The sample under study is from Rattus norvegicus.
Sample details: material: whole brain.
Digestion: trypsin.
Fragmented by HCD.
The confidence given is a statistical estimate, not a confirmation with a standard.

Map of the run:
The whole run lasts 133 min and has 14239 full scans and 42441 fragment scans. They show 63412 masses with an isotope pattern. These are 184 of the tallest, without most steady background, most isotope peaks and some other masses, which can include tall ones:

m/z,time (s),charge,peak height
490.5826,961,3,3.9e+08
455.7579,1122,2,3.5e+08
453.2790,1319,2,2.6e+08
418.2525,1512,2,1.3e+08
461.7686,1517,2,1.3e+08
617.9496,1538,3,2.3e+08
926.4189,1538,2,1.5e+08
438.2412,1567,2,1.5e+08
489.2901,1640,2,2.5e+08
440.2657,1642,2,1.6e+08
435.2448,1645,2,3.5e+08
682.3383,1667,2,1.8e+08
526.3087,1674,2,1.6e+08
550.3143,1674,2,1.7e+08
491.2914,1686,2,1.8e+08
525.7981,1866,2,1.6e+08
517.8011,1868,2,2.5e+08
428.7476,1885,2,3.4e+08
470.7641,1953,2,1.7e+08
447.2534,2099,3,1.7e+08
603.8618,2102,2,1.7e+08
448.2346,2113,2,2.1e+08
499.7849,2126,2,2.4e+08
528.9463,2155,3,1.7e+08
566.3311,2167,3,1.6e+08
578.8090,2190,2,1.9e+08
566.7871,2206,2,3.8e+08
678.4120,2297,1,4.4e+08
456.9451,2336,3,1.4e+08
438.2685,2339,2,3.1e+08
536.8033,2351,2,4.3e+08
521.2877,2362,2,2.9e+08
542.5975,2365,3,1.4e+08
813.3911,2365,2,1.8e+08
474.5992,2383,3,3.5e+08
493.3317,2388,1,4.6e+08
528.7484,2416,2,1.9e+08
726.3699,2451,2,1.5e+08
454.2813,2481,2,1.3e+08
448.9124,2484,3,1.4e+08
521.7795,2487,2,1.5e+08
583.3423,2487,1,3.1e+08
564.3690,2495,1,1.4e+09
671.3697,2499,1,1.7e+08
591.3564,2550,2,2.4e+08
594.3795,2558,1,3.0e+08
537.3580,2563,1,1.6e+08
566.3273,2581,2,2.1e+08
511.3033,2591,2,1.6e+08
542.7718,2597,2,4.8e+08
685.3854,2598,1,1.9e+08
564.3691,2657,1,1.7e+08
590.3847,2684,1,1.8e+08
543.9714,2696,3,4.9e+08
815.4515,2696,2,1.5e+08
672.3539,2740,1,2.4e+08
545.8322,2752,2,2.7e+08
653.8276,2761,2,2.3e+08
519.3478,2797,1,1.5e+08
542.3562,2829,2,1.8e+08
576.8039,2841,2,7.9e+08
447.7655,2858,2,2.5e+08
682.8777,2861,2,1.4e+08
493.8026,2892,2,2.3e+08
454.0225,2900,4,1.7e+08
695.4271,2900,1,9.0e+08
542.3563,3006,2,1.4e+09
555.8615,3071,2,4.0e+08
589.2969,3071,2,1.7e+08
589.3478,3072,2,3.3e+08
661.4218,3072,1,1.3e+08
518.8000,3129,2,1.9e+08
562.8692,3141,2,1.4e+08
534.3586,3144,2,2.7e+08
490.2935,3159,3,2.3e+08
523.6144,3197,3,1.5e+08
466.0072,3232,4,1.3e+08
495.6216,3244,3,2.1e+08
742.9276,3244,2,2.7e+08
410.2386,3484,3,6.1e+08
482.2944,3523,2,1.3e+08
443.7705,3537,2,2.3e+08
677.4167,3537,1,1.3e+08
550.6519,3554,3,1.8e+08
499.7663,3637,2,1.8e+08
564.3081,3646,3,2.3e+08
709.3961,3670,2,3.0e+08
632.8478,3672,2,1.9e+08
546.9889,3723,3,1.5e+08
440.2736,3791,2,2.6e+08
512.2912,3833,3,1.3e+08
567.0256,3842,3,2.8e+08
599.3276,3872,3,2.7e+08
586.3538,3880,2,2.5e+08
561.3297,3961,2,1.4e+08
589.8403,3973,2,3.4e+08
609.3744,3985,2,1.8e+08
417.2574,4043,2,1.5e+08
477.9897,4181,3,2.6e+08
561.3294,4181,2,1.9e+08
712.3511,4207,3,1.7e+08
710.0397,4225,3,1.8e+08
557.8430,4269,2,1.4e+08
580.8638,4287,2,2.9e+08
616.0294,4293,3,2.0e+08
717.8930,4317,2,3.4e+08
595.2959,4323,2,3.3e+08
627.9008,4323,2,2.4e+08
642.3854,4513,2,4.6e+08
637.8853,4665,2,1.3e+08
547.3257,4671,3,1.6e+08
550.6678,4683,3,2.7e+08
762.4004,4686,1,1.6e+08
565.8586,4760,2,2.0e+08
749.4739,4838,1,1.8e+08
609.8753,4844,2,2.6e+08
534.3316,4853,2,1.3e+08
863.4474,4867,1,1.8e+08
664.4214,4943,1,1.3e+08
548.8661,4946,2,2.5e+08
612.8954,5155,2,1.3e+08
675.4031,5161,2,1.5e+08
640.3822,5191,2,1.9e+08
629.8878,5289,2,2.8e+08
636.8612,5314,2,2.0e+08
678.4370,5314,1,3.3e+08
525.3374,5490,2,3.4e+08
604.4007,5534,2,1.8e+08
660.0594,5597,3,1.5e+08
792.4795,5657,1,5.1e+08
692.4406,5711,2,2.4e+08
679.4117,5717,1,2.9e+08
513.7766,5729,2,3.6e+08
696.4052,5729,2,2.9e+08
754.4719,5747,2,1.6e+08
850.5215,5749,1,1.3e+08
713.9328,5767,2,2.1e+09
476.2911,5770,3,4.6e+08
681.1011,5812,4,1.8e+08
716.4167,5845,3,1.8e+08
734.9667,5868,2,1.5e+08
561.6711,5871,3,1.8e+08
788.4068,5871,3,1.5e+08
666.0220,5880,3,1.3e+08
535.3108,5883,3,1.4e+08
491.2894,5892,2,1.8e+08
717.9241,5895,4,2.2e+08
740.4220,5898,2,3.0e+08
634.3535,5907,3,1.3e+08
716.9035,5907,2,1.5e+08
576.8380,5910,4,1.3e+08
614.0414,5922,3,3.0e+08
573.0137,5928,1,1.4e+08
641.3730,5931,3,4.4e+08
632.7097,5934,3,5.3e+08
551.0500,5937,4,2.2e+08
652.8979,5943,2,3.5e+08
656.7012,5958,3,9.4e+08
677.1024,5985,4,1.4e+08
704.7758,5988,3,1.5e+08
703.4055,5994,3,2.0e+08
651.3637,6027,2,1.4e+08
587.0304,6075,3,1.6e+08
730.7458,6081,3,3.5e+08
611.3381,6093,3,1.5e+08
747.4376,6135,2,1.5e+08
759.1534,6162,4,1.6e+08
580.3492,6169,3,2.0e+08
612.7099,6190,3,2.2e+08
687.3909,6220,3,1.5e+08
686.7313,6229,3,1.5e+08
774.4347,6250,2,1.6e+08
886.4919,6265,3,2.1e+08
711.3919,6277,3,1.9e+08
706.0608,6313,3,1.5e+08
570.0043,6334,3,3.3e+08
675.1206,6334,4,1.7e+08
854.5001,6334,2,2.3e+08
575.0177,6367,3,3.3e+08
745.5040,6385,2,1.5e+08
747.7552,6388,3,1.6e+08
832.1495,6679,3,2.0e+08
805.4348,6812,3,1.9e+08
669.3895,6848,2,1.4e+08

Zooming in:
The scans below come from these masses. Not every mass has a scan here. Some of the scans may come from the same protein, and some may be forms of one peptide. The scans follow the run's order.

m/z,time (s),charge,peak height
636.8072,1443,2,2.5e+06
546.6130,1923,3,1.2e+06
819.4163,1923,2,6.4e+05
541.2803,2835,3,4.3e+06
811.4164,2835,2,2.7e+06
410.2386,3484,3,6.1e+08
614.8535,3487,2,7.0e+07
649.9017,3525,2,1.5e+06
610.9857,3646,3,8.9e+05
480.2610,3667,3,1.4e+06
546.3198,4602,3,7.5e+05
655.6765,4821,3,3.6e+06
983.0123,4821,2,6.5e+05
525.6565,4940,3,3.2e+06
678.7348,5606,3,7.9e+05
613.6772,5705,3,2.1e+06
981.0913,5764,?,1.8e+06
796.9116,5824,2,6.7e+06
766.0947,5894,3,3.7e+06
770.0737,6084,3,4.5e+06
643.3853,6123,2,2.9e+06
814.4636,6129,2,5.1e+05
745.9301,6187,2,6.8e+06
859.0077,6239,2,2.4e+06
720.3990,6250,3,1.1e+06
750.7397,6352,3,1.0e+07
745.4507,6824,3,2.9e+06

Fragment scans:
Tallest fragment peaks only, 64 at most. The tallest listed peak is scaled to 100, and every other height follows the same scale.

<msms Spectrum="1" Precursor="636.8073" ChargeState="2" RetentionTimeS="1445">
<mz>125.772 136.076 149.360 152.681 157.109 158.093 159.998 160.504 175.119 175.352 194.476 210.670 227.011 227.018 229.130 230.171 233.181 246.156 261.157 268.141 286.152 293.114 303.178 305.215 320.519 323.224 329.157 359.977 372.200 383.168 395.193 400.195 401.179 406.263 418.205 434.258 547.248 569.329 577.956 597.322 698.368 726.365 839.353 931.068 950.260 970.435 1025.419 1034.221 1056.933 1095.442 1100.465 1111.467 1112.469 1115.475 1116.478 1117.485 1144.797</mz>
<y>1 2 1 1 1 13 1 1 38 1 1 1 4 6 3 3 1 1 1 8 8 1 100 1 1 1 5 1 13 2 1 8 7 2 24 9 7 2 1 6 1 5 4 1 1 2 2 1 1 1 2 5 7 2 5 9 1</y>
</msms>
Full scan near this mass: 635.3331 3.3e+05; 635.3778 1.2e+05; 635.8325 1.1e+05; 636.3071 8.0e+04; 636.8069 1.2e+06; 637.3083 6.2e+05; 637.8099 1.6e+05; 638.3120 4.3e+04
Match: (+304.21)-EYEEDGAR
Certainty: high, 99%
Could also be: none in contention
Labelled peaks: y1 at 175.119; y2 at 246.156; y3 at 303.178; y4 at 418.205; y5 at 547.248; y7 at 839.353; b1 at 434.258; b2 at 597.322; b3 at 726.365; b5 at 970.435; y1-H2O at 157.109; y1-NH3 at 158.093; y2-NH3 at 229.130; y3-NH3 at 286.152; y4-H2O at 400.195; y4-NH3 at 401.179; a1 at 406.263; a2 at 569.329; a3 at 698.368; int. YE at 293.114; imm. Y at 136.076; cleaved tag at 305.215

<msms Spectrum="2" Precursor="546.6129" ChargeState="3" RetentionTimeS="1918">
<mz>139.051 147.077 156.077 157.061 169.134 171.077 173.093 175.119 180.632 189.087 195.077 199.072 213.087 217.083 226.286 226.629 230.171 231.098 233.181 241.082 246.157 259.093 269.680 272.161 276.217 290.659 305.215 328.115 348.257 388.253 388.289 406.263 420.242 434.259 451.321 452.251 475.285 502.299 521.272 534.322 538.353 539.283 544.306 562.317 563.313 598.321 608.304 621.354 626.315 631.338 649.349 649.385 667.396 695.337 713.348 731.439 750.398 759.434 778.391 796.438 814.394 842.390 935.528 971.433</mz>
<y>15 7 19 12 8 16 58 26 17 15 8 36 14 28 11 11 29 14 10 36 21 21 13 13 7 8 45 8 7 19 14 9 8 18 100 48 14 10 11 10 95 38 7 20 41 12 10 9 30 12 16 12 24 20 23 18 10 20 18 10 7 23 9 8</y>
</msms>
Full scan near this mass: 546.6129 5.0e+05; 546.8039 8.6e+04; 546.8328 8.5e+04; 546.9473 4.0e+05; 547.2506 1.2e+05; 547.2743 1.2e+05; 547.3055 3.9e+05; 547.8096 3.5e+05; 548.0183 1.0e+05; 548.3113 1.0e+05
Match: (+304.21)-M(+15.99)SSSEEESK(+304.21)
Certainty: high, 99%
Could also be: none in contention
Labelled peaks: y1 at 451.321; y2 at 538.353; y2++ at 269.680; y3 at 667.396; y4 at 796.438; b1 at 452.251; b2 at 539.283; b3 at 626.315; b4 at 713.348; b5 at 842.390; b6 at 971.433; y3-H2O at 649.385; b2-CH4SO at 475.285; b2-H2O at 521.272; b3-CH4SO at 562.317; b3-H2O at 608.304; b4-CH4SO at 649.349; b4-H2O at 695.337; b5-CH4SO at 778.391; a3 at 598.321; a5 at 814.394; cleaved tag at 305.215

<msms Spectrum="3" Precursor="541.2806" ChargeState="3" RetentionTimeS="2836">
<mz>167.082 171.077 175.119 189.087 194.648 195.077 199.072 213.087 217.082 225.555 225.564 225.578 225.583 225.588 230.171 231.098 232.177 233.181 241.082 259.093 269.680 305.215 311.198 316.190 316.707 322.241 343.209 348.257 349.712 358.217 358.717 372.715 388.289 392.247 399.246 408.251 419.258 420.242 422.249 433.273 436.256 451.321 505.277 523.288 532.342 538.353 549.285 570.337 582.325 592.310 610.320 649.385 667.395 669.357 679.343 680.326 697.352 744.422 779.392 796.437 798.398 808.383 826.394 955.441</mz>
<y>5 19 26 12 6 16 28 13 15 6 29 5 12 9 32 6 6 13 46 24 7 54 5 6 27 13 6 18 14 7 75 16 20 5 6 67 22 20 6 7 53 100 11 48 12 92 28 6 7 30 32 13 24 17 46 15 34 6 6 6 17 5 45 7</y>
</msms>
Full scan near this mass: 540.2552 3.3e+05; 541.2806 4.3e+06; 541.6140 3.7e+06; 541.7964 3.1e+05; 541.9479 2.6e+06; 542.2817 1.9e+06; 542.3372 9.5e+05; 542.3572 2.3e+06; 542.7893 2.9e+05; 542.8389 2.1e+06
Against scan 2, the neutral mass is about 16.00 Da lighter. The peaks in common include that scan's y1, y2, y2++, y3 and y4. Moved by the same mass: scan 2's b1 to 436.256, b2 to 523.288, b3 to 610.320, b4 to 697.352, b5 to 826.394.
Match: (+304.21)-MSSSEEESK(+304.21)
Certainty: high, 99%
Could also be: none in contention
Labelled peaks: y1 at 451.321; y2 at 538.353; y2++ at 269.680; y3 at 667.395; y4 at 796.437; b1 at 436.256; b2 at 523.288; b3 at 610.320; b4 at 697.352; b5 at 826.394; b6 at 955.441; y3-H2O at 649.385; b2-H2O at 505.277; b3-H2O at 592.310; b4-H2O at 679.343; b5-H2O at 808.383; a3 at 582.325; a4 at 669.357; a5 at 798.398; int. SE-CO at 189.087; int. SE-H2O at 199.072; int. SE at 217.082; int. EE-CO at 231.098; int. EE-H2O at 241.082; int. EE at 259.093; cleaved tag at 305.215

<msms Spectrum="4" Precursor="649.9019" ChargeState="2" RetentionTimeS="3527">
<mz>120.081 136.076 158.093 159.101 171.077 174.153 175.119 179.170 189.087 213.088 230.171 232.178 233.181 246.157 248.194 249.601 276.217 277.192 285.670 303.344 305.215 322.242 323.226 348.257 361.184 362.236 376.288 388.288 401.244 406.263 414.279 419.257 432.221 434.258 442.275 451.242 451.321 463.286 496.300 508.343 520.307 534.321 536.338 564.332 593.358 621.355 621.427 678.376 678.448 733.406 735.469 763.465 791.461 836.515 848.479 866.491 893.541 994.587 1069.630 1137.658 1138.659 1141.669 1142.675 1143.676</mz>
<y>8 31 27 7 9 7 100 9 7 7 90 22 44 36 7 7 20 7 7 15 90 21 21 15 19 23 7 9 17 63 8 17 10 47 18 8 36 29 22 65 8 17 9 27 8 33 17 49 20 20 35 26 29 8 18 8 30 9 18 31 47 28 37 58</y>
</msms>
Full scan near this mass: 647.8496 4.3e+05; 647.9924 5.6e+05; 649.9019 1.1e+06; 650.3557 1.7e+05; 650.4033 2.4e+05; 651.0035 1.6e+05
Match: (+304.21)-TGTGGLGK(+304.21)
Certainty: high, 99%
Could also be: none in contention
Labelled peaks: y1 at 451.321; y2 at 508.343; y3 at 621.427; y4 at 678.448; y5 at 735.469; y6 at 836.515; y7 at 893.541; b1 at 406.263; b2 at 463.286; b3 at 564.332; b4 at 621.355; b5 at 678.376; b6 at 791.461; b7 at 848.479; a3 at 536.338; a4 at 593.358; a6 at 763.465; cleaved tag at 305.215

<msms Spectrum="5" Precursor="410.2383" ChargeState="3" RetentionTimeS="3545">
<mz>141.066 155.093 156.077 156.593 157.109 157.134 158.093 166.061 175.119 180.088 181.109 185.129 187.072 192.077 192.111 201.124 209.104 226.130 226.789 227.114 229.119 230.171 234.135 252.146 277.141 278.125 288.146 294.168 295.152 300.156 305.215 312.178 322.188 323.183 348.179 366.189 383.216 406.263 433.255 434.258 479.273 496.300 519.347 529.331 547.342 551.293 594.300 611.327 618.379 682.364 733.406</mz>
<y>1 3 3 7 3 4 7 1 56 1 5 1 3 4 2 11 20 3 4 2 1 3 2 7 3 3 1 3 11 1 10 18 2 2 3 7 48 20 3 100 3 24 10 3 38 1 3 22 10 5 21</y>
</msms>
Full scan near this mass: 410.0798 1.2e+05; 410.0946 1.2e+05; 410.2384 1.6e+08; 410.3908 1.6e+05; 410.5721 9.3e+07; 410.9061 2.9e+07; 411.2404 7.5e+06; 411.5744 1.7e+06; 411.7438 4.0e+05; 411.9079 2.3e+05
Match: (+304.21)-ELADIAHR
Certainty: high, 99%
Could also be: none in contention
Labelled peaks: y1 at 175.119; y2 at 312.178; y2++ at 156.593; y3 at 383.216; y3++ at 192.111; y4 at 496.300; y5 at 611.327; y6 at 682.364; b1 at 434.258; b2 at 547.342; b3 at 618.379; b4 at 733.406; y1-H2O at 157.109; y1-NH3 at 158.093; y2-H2O at 294.168; y2-NH3 at 295.152; y3-NH3 at 366.189; y4-NH3 at 479.273; y5-NH3 at 594.300; b2-H2O at 529.331; a1 at 406.263; a2 at 519.347; int. LA-CO at 157.134; int. AH-CO at 181.109; int. LA at 185.129; int. AD at 187.072; int. DI-CO at 201.124; int. AH at 209.104; int. DI at 229.119; int. LAD at 300.156; int. IAH at 322.188; cleaved tag at 305.215

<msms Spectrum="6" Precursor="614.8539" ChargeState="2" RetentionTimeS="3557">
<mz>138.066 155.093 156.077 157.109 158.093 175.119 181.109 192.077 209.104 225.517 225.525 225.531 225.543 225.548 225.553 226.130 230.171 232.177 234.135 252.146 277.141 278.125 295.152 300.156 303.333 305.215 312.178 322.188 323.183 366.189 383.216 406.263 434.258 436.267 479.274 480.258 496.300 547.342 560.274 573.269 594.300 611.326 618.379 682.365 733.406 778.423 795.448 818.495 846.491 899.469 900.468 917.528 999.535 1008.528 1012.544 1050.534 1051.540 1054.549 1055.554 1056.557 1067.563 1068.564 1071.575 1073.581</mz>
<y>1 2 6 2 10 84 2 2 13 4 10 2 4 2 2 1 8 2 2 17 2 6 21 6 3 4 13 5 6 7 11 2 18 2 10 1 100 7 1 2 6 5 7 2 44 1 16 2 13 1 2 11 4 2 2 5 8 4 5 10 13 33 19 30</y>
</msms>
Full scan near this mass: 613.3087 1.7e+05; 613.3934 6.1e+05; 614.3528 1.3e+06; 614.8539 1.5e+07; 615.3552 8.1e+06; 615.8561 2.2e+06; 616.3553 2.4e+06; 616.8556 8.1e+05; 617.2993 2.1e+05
Same neutral mass as scan 5, in a different charge state and at about the same time. Shared peaks include that scan's b3, b4, y1, y2, y3, y4, y5 and y6.
Match: (+304.21)-ELADIAHR
Certainty: high, 99%
Could also be: none in contention
Labelled peaks: y1 at 175.119; y2 at 312.178; y3 at 383.216; y4 at 496.300; y5 at 611.326; y6 at 682.365; y7 at 795.448; b1 at 434.258; b2 at 547.342; b3 at 618.379; b4 at 733.406; b5 at 846.491; b6 at 917.528; y1-H2O at 157.109; y1-NH3 at 158.093; y2-NH3 at 295.152; y3-NH3 at 366.189; y4-NH3 at 479.274; y5-NH3 at 594.300; y7-NH3 at 778.423; a1 at 406.263; a5 at 818.495; int. AH-CO at 181.109; int. AH at 209.104; int. LAD at 300.156; int. IAH at 322.188; cleaved tag at 305.215

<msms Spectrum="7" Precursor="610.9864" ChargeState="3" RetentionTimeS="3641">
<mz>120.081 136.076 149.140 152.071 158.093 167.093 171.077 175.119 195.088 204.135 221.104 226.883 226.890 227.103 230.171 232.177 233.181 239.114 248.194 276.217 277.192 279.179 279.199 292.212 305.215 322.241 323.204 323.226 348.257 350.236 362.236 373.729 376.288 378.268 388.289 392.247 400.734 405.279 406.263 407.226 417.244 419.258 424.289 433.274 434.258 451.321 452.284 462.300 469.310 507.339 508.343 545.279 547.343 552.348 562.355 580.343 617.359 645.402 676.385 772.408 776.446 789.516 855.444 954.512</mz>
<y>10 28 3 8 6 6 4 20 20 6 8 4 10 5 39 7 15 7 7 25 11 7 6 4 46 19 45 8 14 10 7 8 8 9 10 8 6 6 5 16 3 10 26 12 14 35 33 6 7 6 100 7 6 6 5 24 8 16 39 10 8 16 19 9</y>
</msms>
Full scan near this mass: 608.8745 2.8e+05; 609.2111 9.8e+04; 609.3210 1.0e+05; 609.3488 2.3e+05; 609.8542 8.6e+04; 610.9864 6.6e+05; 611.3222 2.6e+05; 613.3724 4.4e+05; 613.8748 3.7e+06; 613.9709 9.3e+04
Match: (+304.21)-EIEHVM(+15.99)NLGNQAR
Certainty: low, 55%
Could also be: none in contention
Labelled peaks: y1 at 175.119; y5 at 545.279; y7 at 772.408; b1 at 434.258; b2 at 547.343; b3 at 676.385; b4++ at 407.226; y1-NH3 at 158.093; y8-CH4SO at 855.444; y9-CH4SO at 954.512; a1 at 406.263; cleaved tag at 305.215

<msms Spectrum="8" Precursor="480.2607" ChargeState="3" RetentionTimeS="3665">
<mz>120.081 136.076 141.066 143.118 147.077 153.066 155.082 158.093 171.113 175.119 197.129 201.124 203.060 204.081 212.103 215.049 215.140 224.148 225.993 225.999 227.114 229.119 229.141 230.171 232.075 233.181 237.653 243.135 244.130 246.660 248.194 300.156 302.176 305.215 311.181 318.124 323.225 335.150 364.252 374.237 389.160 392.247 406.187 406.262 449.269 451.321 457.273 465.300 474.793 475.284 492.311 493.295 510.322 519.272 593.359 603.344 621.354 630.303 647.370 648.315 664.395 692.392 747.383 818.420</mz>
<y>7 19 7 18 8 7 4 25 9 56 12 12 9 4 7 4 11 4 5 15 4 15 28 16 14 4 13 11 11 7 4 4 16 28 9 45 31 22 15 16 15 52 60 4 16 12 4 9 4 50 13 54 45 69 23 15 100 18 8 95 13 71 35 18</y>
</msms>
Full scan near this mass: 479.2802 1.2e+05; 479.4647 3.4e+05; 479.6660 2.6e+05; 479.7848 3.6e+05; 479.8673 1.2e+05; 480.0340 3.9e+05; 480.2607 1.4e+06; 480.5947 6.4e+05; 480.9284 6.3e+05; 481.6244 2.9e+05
Match: (+304.21)-STQAVELAC(+57.02)R
Certainty: high, 99%
Could also be: none in contention
Labelled peaks: y1 at 175.119; y2 at 335.150; y3 at 406.187; y4 at 519.272; y5 at 648.315; y6 at 747.383; y7 at 818.420; b1 at 392.247; b2 at 493.295; b3 at 621.354; b4 at 692.392; y1-NH3 at 158.093; y2-NH3 at 318.124; y3-NH3 at 389.160; y5-H2O at 630.303; b2-H2O at 475.284; b3-H2O at 603.344; a1 at 364.252; a2 at 465.300; a3 at 593.359; a4 at 664.395; int. AV-CO at 143.118; int. AV at 171.113; int. VE-CO at 201.124; int. AC(+57.02)-CO at 204.081; int. EL-CO at 215.140; int. VE at 229.119; int. AC(+57.02) at 232.075; int. EL at 243.135; int. AVE at 300.156; cleaved tag at 305.215

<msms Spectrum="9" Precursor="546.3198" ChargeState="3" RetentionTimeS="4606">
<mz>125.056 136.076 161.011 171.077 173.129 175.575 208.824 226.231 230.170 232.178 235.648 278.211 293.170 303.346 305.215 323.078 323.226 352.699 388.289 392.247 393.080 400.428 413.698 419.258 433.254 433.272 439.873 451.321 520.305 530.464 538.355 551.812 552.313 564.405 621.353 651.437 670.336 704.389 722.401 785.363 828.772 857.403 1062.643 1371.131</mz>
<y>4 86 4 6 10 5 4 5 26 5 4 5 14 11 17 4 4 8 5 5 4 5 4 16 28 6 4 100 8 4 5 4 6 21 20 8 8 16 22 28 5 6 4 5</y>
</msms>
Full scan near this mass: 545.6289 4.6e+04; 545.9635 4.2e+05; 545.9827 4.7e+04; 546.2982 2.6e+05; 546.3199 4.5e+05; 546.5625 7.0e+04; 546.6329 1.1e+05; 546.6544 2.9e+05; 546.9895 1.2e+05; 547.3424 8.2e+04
Match: (+304.21)-NTTTYTSLK(+304.21)
Certainty: fairly high, 95%
Could also be: none in contention
Labelled peaks: y1 at 451.321; y2 at 564.405; y3 at 651.437; b1 at 419.258; b2 at 520.305; b3 at 621.353; b4 at 722.401; b4-H2O at 704.389; imm. Y at 136.076; cleaved tag at 305.215

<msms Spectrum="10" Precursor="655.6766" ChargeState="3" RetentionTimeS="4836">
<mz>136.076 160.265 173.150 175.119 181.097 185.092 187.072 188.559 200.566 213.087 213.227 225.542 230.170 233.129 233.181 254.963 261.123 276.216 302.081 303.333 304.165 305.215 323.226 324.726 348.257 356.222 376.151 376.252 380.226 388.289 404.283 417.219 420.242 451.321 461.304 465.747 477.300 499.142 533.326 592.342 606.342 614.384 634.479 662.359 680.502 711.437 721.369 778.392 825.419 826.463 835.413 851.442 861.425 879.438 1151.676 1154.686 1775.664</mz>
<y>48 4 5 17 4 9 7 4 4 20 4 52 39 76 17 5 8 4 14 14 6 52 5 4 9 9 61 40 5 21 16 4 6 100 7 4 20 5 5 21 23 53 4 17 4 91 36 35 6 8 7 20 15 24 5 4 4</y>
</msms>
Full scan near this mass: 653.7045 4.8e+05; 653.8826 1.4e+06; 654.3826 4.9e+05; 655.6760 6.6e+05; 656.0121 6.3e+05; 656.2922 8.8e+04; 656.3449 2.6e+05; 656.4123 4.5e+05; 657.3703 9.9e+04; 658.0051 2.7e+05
Match: (+304.21)-ATEDGTPYDPYK(+304.21)
Certainty: high, 99%
Could also be: none in contention
Labelled peaks: y1 at 451.321; y2 at 614.384; y3 at 711.437; y3++ at 356.222; y4 at 826.463; b1 at 376.252; b2 at 477.300; b3 at 606.342; b4 at 721.369; b5 at 778.392; b6 at 879.438; b6-H2O at 861.425; a1 at 348.257; a6 at 851.442; int. DP-CO at 185.092; int. DP at 213.087; int. PY-CO at 233.129; int. PY at 261.123; int. PYD at 376.151; imm. Y at 136.076; cleaved tag at 305.215

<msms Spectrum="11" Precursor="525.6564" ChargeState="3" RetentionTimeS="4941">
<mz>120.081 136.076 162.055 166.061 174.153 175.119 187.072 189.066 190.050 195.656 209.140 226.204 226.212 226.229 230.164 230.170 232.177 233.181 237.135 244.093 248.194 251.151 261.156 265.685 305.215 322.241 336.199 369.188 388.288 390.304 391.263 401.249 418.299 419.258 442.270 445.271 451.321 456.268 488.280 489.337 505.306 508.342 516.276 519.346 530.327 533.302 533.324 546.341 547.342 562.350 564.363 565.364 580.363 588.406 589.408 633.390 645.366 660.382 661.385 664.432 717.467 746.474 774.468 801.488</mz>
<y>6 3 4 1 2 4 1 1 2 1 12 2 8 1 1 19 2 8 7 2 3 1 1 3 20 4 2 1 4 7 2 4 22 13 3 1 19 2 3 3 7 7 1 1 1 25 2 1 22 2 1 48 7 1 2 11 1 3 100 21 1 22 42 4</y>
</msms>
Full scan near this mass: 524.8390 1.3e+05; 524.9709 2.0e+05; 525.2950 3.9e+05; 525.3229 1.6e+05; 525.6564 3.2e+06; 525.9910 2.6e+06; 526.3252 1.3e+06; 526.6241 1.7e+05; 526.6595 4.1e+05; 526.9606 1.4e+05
Match: (+304.21)-IENIHVGGK(+304.21)
Certainty: high, 99%
Could also be: none in contention
Labelled peaks: y1 at 451.321; y2 at 508.342; y3 at 565.364; y4 at 664.432; y5 at 801.488; y5++ at 401.249; b1 at 418.299; b2 at 547.342; b3 at 661.385; b4 at 774.468; b5++ at 456.268; a1 at 390.304; a2 at 519.346; a3 at 633.390; a4 at 746.474; int. HV-CO at 209.140; int. HV at 237.135; int. EN at 244.093; int. IH at 251.151; cleaved tag at 305.215

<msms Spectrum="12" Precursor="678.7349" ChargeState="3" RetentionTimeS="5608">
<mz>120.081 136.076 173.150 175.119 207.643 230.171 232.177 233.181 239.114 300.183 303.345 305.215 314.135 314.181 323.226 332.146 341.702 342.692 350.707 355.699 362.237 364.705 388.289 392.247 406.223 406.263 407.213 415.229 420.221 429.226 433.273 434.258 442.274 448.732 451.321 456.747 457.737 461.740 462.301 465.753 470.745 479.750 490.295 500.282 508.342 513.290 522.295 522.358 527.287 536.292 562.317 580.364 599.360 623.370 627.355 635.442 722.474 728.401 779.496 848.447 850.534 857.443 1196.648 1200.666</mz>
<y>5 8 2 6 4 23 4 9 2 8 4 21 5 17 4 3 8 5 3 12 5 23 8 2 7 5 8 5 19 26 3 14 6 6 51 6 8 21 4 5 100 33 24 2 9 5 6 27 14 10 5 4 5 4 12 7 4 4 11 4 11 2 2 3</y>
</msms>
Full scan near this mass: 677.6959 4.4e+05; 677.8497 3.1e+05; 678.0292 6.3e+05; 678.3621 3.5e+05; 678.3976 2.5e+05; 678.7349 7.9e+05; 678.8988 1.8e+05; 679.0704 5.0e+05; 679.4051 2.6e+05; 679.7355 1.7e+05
Match: (+304.21)-GQHTETLLAGSLAK(+304.21)
Certainty: high, 99%
Could also be: none in contention
Labelled peaks: y1 at 451.321; y2 at 522.358; y3 at 635.442; y4 at 722.474; y5 at 779.496; y6 at 850.534; b1 at 362.237; b2 at 490.295; b3 at 627.355; b3++ at 314.181; b4 at 728.401; b4++ at 364.705; b5 at 857.443; b5++ at 429.226; b6++ at 479.750; b7++ at 536.292; b4-H2O++ at 355.699; b5-H2O++ at 420.221; b6-H2O++ at 470.745; b7-H2O++ at 527.287; a2 at 462.301; a3 at 599.360; int. HT at 239.114; int. TET-H2O at 314.135; int. TET at 332.146; cleaved tag at 305.215

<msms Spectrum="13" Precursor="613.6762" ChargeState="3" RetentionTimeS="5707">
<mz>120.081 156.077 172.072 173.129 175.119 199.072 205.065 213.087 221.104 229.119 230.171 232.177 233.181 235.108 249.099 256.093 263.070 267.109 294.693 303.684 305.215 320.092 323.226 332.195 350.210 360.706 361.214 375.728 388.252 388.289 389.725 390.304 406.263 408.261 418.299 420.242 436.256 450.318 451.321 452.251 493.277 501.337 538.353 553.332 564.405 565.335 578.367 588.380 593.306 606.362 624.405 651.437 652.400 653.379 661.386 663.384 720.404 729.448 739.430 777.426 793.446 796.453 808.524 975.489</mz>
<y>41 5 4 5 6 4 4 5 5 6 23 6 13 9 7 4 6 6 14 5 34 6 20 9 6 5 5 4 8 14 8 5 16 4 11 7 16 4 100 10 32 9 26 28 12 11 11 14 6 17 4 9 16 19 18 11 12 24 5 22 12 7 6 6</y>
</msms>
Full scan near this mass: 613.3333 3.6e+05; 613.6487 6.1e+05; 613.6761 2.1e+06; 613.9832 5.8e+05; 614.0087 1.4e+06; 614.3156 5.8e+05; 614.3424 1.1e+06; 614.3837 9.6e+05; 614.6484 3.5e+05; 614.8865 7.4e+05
Match: (+304.21)-M(+15.99)LLDLSEEHK(+304.21)
Certainty: fairly high, 95%
Could also be: none in contention
Labelled peaks: y1 at 451.321; y2 at 588.380; y2++ at 294.693; b1 at 452.251; b2 at 565.335; b4 at 793.446; y3-H2O++ at 350.210; b2-CH4SO at 501.337; b4-CH4SO at 729.448; cleaved tag at 305.215

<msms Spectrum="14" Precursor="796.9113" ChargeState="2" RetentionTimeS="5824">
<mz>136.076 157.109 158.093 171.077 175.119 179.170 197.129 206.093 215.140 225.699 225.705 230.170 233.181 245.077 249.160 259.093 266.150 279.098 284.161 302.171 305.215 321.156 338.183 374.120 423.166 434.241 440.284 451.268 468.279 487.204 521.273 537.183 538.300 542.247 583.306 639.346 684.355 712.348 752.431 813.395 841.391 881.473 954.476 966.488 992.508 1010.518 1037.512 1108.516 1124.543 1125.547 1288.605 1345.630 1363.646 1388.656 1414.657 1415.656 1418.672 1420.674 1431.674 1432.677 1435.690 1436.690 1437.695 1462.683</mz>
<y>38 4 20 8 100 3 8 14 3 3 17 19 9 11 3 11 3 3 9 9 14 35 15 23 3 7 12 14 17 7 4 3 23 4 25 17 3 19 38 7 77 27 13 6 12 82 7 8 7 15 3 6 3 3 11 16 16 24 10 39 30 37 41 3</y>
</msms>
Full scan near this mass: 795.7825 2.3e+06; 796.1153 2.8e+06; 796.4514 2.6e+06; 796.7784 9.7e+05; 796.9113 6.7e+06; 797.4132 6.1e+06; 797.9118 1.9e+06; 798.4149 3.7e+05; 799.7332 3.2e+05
Match: (+304.21)-YDEEITSLYR
Certainty: high, 99%
Could also be: none in contention
Labelled peaks: y1 at 175.119; y2 at 338.183; y3 at 451.268; y4 at 538.300; y5 at 639.346; y6 at 752.431; y7 at 881.473; y8 at 1010.518; y9 at 1125.547; b1 at 468.279; b2 at 583.306; b3 at 712.348; b4 at 841.391; b5 at 954.476; y1-H2O at 157.109; y1-NH3 at 158.093; y2-NH3 at 321.156; y3-NH3 at 434.241; y4-NH3 at 521.273; y8-H2O at 992.508; y9-NH3 at 1108.516; b6-H2O at 1037.512; b7-H2O at 1124.543; a1 at 440.284; a3 at 684.355; a4 at 813.395; int. IT-H2O at 197.129; int. IT at 215.140; int. DE at 245.077; int. EE at 259.093; int. ITS-H2O at 284.161; int. ITS at 302.171; int. DEE at 374.120; int. DEEI at 487.204; imm. Y at 136.076; cleaved tag at 305.215

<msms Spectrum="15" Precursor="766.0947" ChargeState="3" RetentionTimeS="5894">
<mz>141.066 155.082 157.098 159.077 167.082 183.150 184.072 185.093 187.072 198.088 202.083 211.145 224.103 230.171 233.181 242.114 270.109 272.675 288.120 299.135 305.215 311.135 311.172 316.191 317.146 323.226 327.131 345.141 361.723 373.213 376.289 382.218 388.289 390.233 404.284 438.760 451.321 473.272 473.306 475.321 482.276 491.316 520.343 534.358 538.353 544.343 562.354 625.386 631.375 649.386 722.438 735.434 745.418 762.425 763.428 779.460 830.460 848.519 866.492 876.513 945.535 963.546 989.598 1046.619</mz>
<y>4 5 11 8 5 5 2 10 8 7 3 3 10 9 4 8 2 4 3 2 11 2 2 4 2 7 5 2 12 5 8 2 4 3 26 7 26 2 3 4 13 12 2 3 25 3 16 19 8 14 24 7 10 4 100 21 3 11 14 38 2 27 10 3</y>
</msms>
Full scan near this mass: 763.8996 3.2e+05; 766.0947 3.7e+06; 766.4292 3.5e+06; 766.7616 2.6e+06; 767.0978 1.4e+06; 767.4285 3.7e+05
Match: (+304.21)-VSASNILGTGEPSGPSSK(+304.21)
Certainty: high, 99%
Could also be: none in contention
Labelled peaks: y1 at 451.321; y2 at 538.353; y3 at 625.386; y4 at 722.438; y4++ at 361.723; y5 at 779.460; y5++ at 390.233; y6 at 866.492; y7 at 963.546; y7++ at 482.276; b1 at 404.284; b2 at 491.316; b3 at 562.354; b4 at 649.386; b5 at 763.428; b6 at 876.513; b7 at 989.598; b8 at 1046.619; y2-H2O at 520.343; y7-H2O at 945.535; y7-H2O++ at 473.272; b2-H2O at 473.306; b3-H2O at 544.343; b4-H2O at 631.375; b5-H2O at 745.418; a1 at 376.289; a3 at 534.358; a5 at 735.434; a6 at 848.519; int. SA-H2O at 141.066; int. GP at 155.082; int. PS-CO at 157.098; int. SA at 159.077; int. PS-H2O at 167.082; int. SN-H2O at 184.072; int. PS at 185.093; int. GE at 187.072; int. SN at 202.083; int. PSG-H2O at 224.103; int. PSG at 242.114; int. TGE-H2O at 270.109; int. TGE at 288.120; int. GTGE at 345.141; cleaved tag at 305.215

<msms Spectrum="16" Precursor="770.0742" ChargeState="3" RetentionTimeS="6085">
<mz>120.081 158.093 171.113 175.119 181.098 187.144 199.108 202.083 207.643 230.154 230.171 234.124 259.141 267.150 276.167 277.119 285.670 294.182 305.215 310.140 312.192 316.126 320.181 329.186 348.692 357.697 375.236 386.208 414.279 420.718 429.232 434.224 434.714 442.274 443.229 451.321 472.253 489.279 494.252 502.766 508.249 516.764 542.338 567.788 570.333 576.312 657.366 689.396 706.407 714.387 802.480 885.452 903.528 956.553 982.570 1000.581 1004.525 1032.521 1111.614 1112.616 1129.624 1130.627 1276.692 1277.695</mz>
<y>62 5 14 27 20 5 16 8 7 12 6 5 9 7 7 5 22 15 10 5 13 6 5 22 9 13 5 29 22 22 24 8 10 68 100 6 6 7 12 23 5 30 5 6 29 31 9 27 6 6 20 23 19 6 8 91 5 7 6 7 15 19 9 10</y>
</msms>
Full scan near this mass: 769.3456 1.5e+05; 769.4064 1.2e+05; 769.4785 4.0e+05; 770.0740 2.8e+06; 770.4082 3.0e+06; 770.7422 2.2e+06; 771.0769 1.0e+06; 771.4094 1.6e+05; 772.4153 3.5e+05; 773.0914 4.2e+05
Match: (+304.21)-HQSGGNFFEPTLLSNVTR
Certainty: high, 99%
Could also be: none in contention
Labelled peaks: y1 at 175.119; y2 at 276.167; y3 at 375.236; y4 at 489.279; y5 at 576.312; y6 at 689.396; y7 at 802.480; y8 at 903.528; y9 at 1000.581; y10 at 1129.624; y11 at 1276.692; b1 at 442.274; b2 at 570.333; b2++ at 285.670; b3 at 657.366; b3++ at 329.186; b4 at 714.387; b4++ at 357.697; b5++ at 386.208; b6 at 885.452; b6++ at 443.229; b7 at 1032.521; b7++ at 516.764; y1-NH3 at 158.093; y2-NH3 at 259.141; y4-NH3 at 472.253; y9-H2O at 982.570; y10-H2O at 1111.614; b3-H2O++ at 320.181; b4-H2O++ at 348.692; b6-H2O++ at 434.224; b6-NH3++ at 434.714; b7-NH3++ at 508.249; a1 at 414.279; a2 at 542.338; a7 at 1004.525; int. PT-CO at 171.113; int. PT-H2O at 181.098; int. PT at 199.108; int. SN at 202.083; int. FE at 277.119; int. PTL-H2O at 294.182; int. PTL at 312.192; int. SGGN at 316.126; imm. F at 120.081; cleaved tag at 305.215; y10-H2O isotope at 1112.616; y10 isotope at 1130.627; y11 isotope at 1277.695

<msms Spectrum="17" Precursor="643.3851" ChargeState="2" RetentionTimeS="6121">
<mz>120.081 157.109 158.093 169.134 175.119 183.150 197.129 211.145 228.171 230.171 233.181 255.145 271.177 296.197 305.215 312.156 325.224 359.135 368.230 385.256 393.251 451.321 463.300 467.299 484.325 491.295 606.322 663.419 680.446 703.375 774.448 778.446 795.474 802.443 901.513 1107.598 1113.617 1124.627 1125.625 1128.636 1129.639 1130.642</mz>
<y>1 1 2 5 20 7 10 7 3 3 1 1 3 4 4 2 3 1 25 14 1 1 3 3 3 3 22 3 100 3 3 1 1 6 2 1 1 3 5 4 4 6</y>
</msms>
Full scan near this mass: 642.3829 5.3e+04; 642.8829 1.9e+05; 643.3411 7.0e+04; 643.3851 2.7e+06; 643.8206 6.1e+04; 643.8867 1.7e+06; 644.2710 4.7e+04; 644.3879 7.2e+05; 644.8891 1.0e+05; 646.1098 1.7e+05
Match: (+304.21)-WDPVVPLR
Certainty: high, 99%
Could also be: none in contention
Labelled peaks: y1 at 175.119; y3 at 385.256; y4 at 484.325; y6 at 680.446; y7 at 795.474; b1 at 491.295; b2 at 606.322; b3 at 703.375; b4 at 802.443; b5 at 901.513; y1-H2O at 157.109; y1-NH3 at 158.093; y2-NH3 at 271.177; y3-NH3 at 368.230; y4-NH3 at 467.299; y6-NH3 at 663.419; y7-NH3 at 778.446; a1 at 463.300; a4 at 774.448; int. PV-CO at 169.134; int. PL-CO at 183.150; int. PV at 197.129; int. PL at 211.145; int. PVV at 296.197; int. DPV at 312.156; int. PVVP at 393.251; cleaved tag at 305.215

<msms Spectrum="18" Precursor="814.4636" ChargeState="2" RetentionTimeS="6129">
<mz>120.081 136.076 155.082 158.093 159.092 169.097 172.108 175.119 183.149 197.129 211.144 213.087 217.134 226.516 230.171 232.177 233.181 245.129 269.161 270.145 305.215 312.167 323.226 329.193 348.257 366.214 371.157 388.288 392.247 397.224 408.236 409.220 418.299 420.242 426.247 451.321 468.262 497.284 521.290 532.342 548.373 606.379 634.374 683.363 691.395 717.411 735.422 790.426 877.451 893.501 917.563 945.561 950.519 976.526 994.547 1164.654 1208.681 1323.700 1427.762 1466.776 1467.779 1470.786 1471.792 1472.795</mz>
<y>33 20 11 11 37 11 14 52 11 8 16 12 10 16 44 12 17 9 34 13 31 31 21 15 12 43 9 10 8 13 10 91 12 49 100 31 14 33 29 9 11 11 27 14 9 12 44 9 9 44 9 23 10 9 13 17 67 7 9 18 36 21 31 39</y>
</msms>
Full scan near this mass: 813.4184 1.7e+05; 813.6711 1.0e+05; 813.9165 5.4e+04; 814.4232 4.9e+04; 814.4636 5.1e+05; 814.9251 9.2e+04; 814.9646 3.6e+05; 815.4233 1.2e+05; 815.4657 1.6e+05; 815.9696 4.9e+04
Match: (+304.21)-DTITPLWAPPGR
Certainty: high, 99%
Could also be: none in contention
Labelled peaks: y1 at 175.119; y3 at 329.193; y4 at 426.247; y5 at 497.284; y6 at 683.363; y8 at 893.501; y9 at 994.547; y11 at 1208.681; b1 at 420.242; b2 at 521.290; b3 at 634.374; b4 at 735.422; b6 at 945.561; y1-NH3 at 158.093; y3-NH3 at 312.167; y4-H2O at 408.236; y4-NH3 at 409.220; b4-H2O at 717.411; a1 at 392.247; a3 at 606.379; a6 at 917.563; int. PG at 155.082; int. AP at 169.097; int. PL-CO at 183.149; int. PL at 211.144; int. PLW at 397.224; int. PLWA at 468.262; imm. W at 159.092; cleaved tag at 305.215

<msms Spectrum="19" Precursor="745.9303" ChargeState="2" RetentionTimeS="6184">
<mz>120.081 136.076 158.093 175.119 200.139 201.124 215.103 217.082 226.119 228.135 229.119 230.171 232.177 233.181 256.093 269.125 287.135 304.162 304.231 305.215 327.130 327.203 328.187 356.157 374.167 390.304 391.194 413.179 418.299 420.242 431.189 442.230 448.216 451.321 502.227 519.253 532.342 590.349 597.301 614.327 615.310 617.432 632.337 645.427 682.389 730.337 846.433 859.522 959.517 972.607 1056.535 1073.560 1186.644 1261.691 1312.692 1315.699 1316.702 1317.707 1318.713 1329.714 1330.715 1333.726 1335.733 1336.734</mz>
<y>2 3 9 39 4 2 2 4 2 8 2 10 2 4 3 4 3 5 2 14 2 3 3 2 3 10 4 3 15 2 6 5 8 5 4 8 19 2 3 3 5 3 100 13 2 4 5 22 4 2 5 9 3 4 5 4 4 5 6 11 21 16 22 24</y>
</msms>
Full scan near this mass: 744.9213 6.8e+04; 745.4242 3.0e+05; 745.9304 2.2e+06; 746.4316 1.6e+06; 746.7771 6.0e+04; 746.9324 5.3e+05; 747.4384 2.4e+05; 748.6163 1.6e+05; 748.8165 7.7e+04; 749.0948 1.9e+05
Match: (+304.21)-LNLVDLAGSER
Certainty: low, 50%
Could also be: (+304.21)-INLVDLAGSER (low, 50%)
Labelled peaks, taking the likeliest candidate: y1 at 175.119; y2 at 304.162; y3 at 391.194; y4 at 448.216; y5 at 519.253; y6 at 632.337; y8 at 846.433; y9 at 959.517; y10 at 1073.560; b1 at 418.299; b2 at 532.342; b3 at 645.427; b5 at 859.522; b6 at 972.607; y1-NH3 at 158.093; y2-NH3 at 287.135; y3-NH3 at 374.167; y4-NH3 at 431.189; y5-NH3 at 502.227; y6-H2O at 614.327; y6-NH3 at 615.310; y7-NH3 at 730.337; y10-NH3 at 1056.535; a1 at 390.304; a3 at 617.432; int. NL-CO at 200.139; int. DL-CO at 201.124; int. VD at 215.103; int. SE at 217.082; int. NL at 228.135; int. DL at 229.119; int. NLV at 327.203; int. LVD at 328.187; int. NLVD at 442.230; cleaved tag at 305.215

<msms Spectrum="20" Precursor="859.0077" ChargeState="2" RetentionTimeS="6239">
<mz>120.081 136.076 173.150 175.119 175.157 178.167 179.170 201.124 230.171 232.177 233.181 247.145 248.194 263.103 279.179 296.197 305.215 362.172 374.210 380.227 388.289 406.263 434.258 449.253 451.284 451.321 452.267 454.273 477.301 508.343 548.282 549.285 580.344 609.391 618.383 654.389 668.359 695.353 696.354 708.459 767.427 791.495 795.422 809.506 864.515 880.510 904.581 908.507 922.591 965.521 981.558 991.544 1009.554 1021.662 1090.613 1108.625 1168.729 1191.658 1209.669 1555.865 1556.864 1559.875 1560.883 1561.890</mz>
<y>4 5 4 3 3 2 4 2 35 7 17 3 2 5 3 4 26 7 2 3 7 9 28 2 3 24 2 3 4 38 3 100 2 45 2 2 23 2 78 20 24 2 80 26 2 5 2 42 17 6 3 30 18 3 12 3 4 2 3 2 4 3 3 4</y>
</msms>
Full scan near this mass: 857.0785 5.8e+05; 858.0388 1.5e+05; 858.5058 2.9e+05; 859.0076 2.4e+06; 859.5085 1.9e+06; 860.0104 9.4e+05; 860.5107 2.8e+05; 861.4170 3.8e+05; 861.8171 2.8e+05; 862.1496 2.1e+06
Match: (+304.21)-EDFVLTVTGK(+304.21)
Certainty: high, 99%
Could also be: none in contention
Labelled peaks: y1 at 451.321; y2 at 508.343; y3 at 609.391; y4 at 708.459; y5 at 809.506; y6 at 922.591; y7 at 1021.662; y8 at 1168.729; b1 at 434.258; b2 at 549.285; b3 at 696.354; b4 at 795.422; b5 at 908.507; b6 at 1009.554; b7 at 1108.625; b8 at 1209.669; y5-H2O at 791.495; y6-H2O at 904.581; b6-H2O at 991.544; b7-H2O at 1090.613; b8-H2O at 1191.658; a1 at 406.263; a3 at 668.359; a4 at 767.427; a5 at 880.510; a6 at 981.558; int. TV at 201.124; int. FV at 247.145; int. DF at 263.103; int. DFV at 362.172; imm. F at 120.081; cleaved tag at 305.215

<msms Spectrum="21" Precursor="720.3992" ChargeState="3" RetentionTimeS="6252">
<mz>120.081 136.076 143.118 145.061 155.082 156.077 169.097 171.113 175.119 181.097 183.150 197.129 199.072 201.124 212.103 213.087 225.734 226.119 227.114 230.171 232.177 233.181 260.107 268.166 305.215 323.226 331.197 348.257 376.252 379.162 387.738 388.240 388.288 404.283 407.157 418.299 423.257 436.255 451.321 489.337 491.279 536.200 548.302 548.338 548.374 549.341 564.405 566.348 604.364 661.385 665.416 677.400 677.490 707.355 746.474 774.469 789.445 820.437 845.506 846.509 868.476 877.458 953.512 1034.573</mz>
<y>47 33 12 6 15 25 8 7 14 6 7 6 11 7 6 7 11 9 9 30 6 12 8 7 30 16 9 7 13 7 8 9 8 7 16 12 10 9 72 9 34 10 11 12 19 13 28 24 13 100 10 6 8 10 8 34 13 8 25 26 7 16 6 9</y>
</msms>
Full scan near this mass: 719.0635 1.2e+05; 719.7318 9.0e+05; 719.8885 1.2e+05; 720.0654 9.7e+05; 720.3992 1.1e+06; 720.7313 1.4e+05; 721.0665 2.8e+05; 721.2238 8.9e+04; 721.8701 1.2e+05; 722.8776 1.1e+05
Match: (+304.21)-ADIGIAM(+15.99)GITGSDVSK(+304.21)
Certainty: fairly high, 90%
Could also be: none in contention
Labelled peaks: y1 at 451.321; b1 at 376.252; b2 at 491.279; b3 at 604.364; b4 at 661.385; b5 at 774.469; b6 at 845.506; a1 at 348.257; a5 at 746.474; cleaved tag at 305.215; b6 isotope at 846.509

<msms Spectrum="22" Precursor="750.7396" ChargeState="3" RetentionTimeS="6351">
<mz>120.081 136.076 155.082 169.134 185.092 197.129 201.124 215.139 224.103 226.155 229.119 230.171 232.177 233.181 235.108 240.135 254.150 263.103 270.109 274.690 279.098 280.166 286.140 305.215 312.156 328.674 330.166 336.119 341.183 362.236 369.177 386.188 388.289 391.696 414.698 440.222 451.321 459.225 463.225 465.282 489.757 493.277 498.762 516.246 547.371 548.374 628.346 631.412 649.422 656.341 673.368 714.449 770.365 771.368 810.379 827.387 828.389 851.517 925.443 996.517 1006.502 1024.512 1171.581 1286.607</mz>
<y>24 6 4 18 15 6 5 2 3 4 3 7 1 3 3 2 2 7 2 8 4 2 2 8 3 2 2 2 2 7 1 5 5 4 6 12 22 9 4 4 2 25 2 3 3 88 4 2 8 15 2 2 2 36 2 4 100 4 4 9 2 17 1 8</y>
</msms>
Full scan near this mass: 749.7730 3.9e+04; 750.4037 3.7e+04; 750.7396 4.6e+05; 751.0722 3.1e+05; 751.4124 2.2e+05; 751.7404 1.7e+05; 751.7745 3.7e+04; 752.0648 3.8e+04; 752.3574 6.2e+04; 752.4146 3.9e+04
Match: (+304.21)-GMYDGPVFDLTTTPK(+304.21)
Certainty: high, 99%
Could also be: none in contention
Labelled peaks: y1 at 451.321; y2 at 548.374; y2++ at 274.690; y3 at 649.422; y5 at 851.517; b1 at 362.236; b2 at 493.277; b3 at 656.341; b4 at 771.368; b5 at 828.389; b6 at 925.443; b7 at 1024.512; b8 at 1171.581; b9 at 1286.607; y3-H2O at 631.412; b5-H2O at 810.379; b7-H2O at 1006.502; a2 at 465.282; a3 at 628.346; a7 at 996.517; int. GP at 155.082; int. PV-CO at 169.134; int. PV at 197.129; int. DL-CO at 201.124; int. LT at 215.139; int. DL at 229.119; int. FD-CO at 235.108; int. GPV at 254.150; int. FD at 263.103; int. DGP at 270.109; int. YD at 279.098; int. DLT-H2O at 312.156; int. DLT at 330.166; int. YDG at 336.119; int. DGPV at 369.177; int. PVFD at 459.225; imm. F at 120.081; imm. Y at 136.076; cleaved tag at 305.215

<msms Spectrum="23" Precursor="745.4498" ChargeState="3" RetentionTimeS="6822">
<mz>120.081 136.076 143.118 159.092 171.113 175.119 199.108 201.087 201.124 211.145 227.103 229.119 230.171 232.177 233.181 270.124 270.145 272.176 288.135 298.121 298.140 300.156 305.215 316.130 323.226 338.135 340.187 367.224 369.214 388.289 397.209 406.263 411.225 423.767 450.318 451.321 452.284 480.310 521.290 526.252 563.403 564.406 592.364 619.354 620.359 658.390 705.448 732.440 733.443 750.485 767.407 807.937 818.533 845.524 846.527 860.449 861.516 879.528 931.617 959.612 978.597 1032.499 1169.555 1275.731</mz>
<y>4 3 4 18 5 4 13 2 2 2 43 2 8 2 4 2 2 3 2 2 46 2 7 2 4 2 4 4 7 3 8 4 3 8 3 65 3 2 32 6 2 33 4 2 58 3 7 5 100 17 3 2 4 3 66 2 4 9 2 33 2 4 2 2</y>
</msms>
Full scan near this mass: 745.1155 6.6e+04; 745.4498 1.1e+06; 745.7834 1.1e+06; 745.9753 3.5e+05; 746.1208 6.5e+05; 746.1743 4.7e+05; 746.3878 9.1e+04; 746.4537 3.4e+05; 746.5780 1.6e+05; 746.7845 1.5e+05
Match: (+304.21)-TDVIILPEAVEWIK(+304.21)
Certainty: high, 99%
Could also be: none in contention
Labelled peaks: y1 at 451.321; y2 at 564.406; y3 at 750.485; y4 at 879.528; y5 at 978.597; y8 at 1275.731; b1 at 406.263; b2 at 521.290; b3 at 620.359; b4 at 733.443; b5 at 846.527; b6 at 959.612; y4-H2O at 861.516; a3 at 592.364; a4 at 705.448; a5 at 818.533; a6 at 931.617; int. AV-CO at 143.118; int. AV at 171.113; int. PE-CO at 199.108; int. EA at 201.087; int. VE-CO at 201.124; int. LP at 211.145; int. PE at 227.103; int. VE at 229.119; int. EW-CO at 288.135; int. EW-H2O at 298.121; int. PEA at 298.140; int. EAV at 300.156; int. EW at 316.130; int. LPE at 340.187; int. PEAV at 397.209; int. LPEA at 411.225; int. PEAVE at 526.252; imm. W at 159.092; cleaved tag at 305.215

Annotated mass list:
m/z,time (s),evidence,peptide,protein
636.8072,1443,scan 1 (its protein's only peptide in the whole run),(+304.21)-EYEEDGAR,Actr1a (rests on one peptide)
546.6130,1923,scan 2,(+304.21)-M(+15.99)SSSEEESK(+304.21),Yars1
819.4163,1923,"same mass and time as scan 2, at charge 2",(+304.21)-M(+15.99)SSSEEESK(+304.21),Yars1
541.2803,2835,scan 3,(+304.21)-MSSSEEESK(+304.21),Yars1
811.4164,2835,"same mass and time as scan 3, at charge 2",(+304.21)-MSSSEEESK(+304.21),Yars1
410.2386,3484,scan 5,(+304.21)-ELADIAHR,Aldoa
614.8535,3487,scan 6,(+304.21)-ELADIAHR,Aldoa
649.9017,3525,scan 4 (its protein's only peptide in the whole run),(+304.21)-TGTGGLGK(+304.21),Ccdc141 (rests on one peptide)
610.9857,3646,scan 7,(+304.21)-EIEHVM(+15.99)NLGNQAR (uncertain),"Kif3c, if the peptide is right"
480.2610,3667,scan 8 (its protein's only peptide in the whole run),(+304.21)-STQAVELAC(+57.02)R,Atxn10 (rests on one peptide)
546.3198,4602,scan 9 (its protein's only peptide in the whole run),(+304.21)-NTTTYTSLK(+304.21),Pnpla8 (rests on one peptide)
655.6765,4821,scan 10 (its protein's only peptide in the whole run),(+304.21)-ATEDGTPYDPYK(+304.21),Osbp (rests on one peptide)
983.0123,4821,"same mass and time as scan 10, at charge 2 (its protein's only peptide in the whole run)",(+304.21)-ATEDGTPYDPYK(+304.21),Osbp (rests on one peptide)
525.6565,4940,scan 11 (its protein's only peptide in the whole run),(+304.21)-IENIHVGGK(+304.21),Ap3b1 (rests on one peptide)
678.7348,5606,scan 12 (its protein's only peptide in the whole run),(+304.21)-GQHTETLLAGSLAK(+304.21),Gtf2h3 (rests on one peptide)
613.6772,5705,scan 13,(+304.21)-M(+15.99)LLDLSEEHK(+304.21),Commd2
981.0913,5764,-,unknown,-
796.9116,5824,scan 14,(+304.21)-YDEEITSLYR,Kif5c
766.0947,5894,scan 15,(+304.21)-VSASNILGTGEPSGPSSK(+304.21),Cntn2
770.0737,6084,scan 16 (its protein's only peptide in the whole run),(+304.21)-HQSGGNFFEPTLLSNVTR,Aldh5a1 (rests on one peptide)
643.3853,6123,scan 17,(+304.21)-WDPVVPLR,Cntn2
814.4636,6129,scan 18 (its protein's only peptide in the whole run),(+304.21)-DTITPLWAPPGR,Mapk8ip2 (rests on one peptide)
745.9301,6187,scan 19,(+304.21)-LNLVDLAGSER (I or L uncertain),Kif3c (or a close relative)
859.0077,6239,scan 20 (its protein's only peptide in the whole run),(+304.21)-EDFVLTVTGK(+304.21),Nfia (rests on one peptide)
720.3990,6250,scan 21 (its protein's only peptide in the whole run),(+304.21)-ADIGIAM(+15.99)GITGSDVSK(+304.21),Atp1a4 (rests on one peptide)
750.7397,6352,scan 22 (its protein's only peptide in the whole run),(+304.21)-GMYDGPVFDLTTTPK(+304.21),Dpysl3 (rests on one peptide)
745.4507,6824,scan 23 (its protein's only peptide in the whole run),(+304.21)-TDVIILPEAVEWIK(+304.21),Erap1 (rests on one peptide)

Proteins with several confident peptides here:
- Scans 15 and 17: 2 peptides of Contactin-2 (Cntn2, P22063). These scans cover residues 687-704 and 934-941 of its 1040 residues.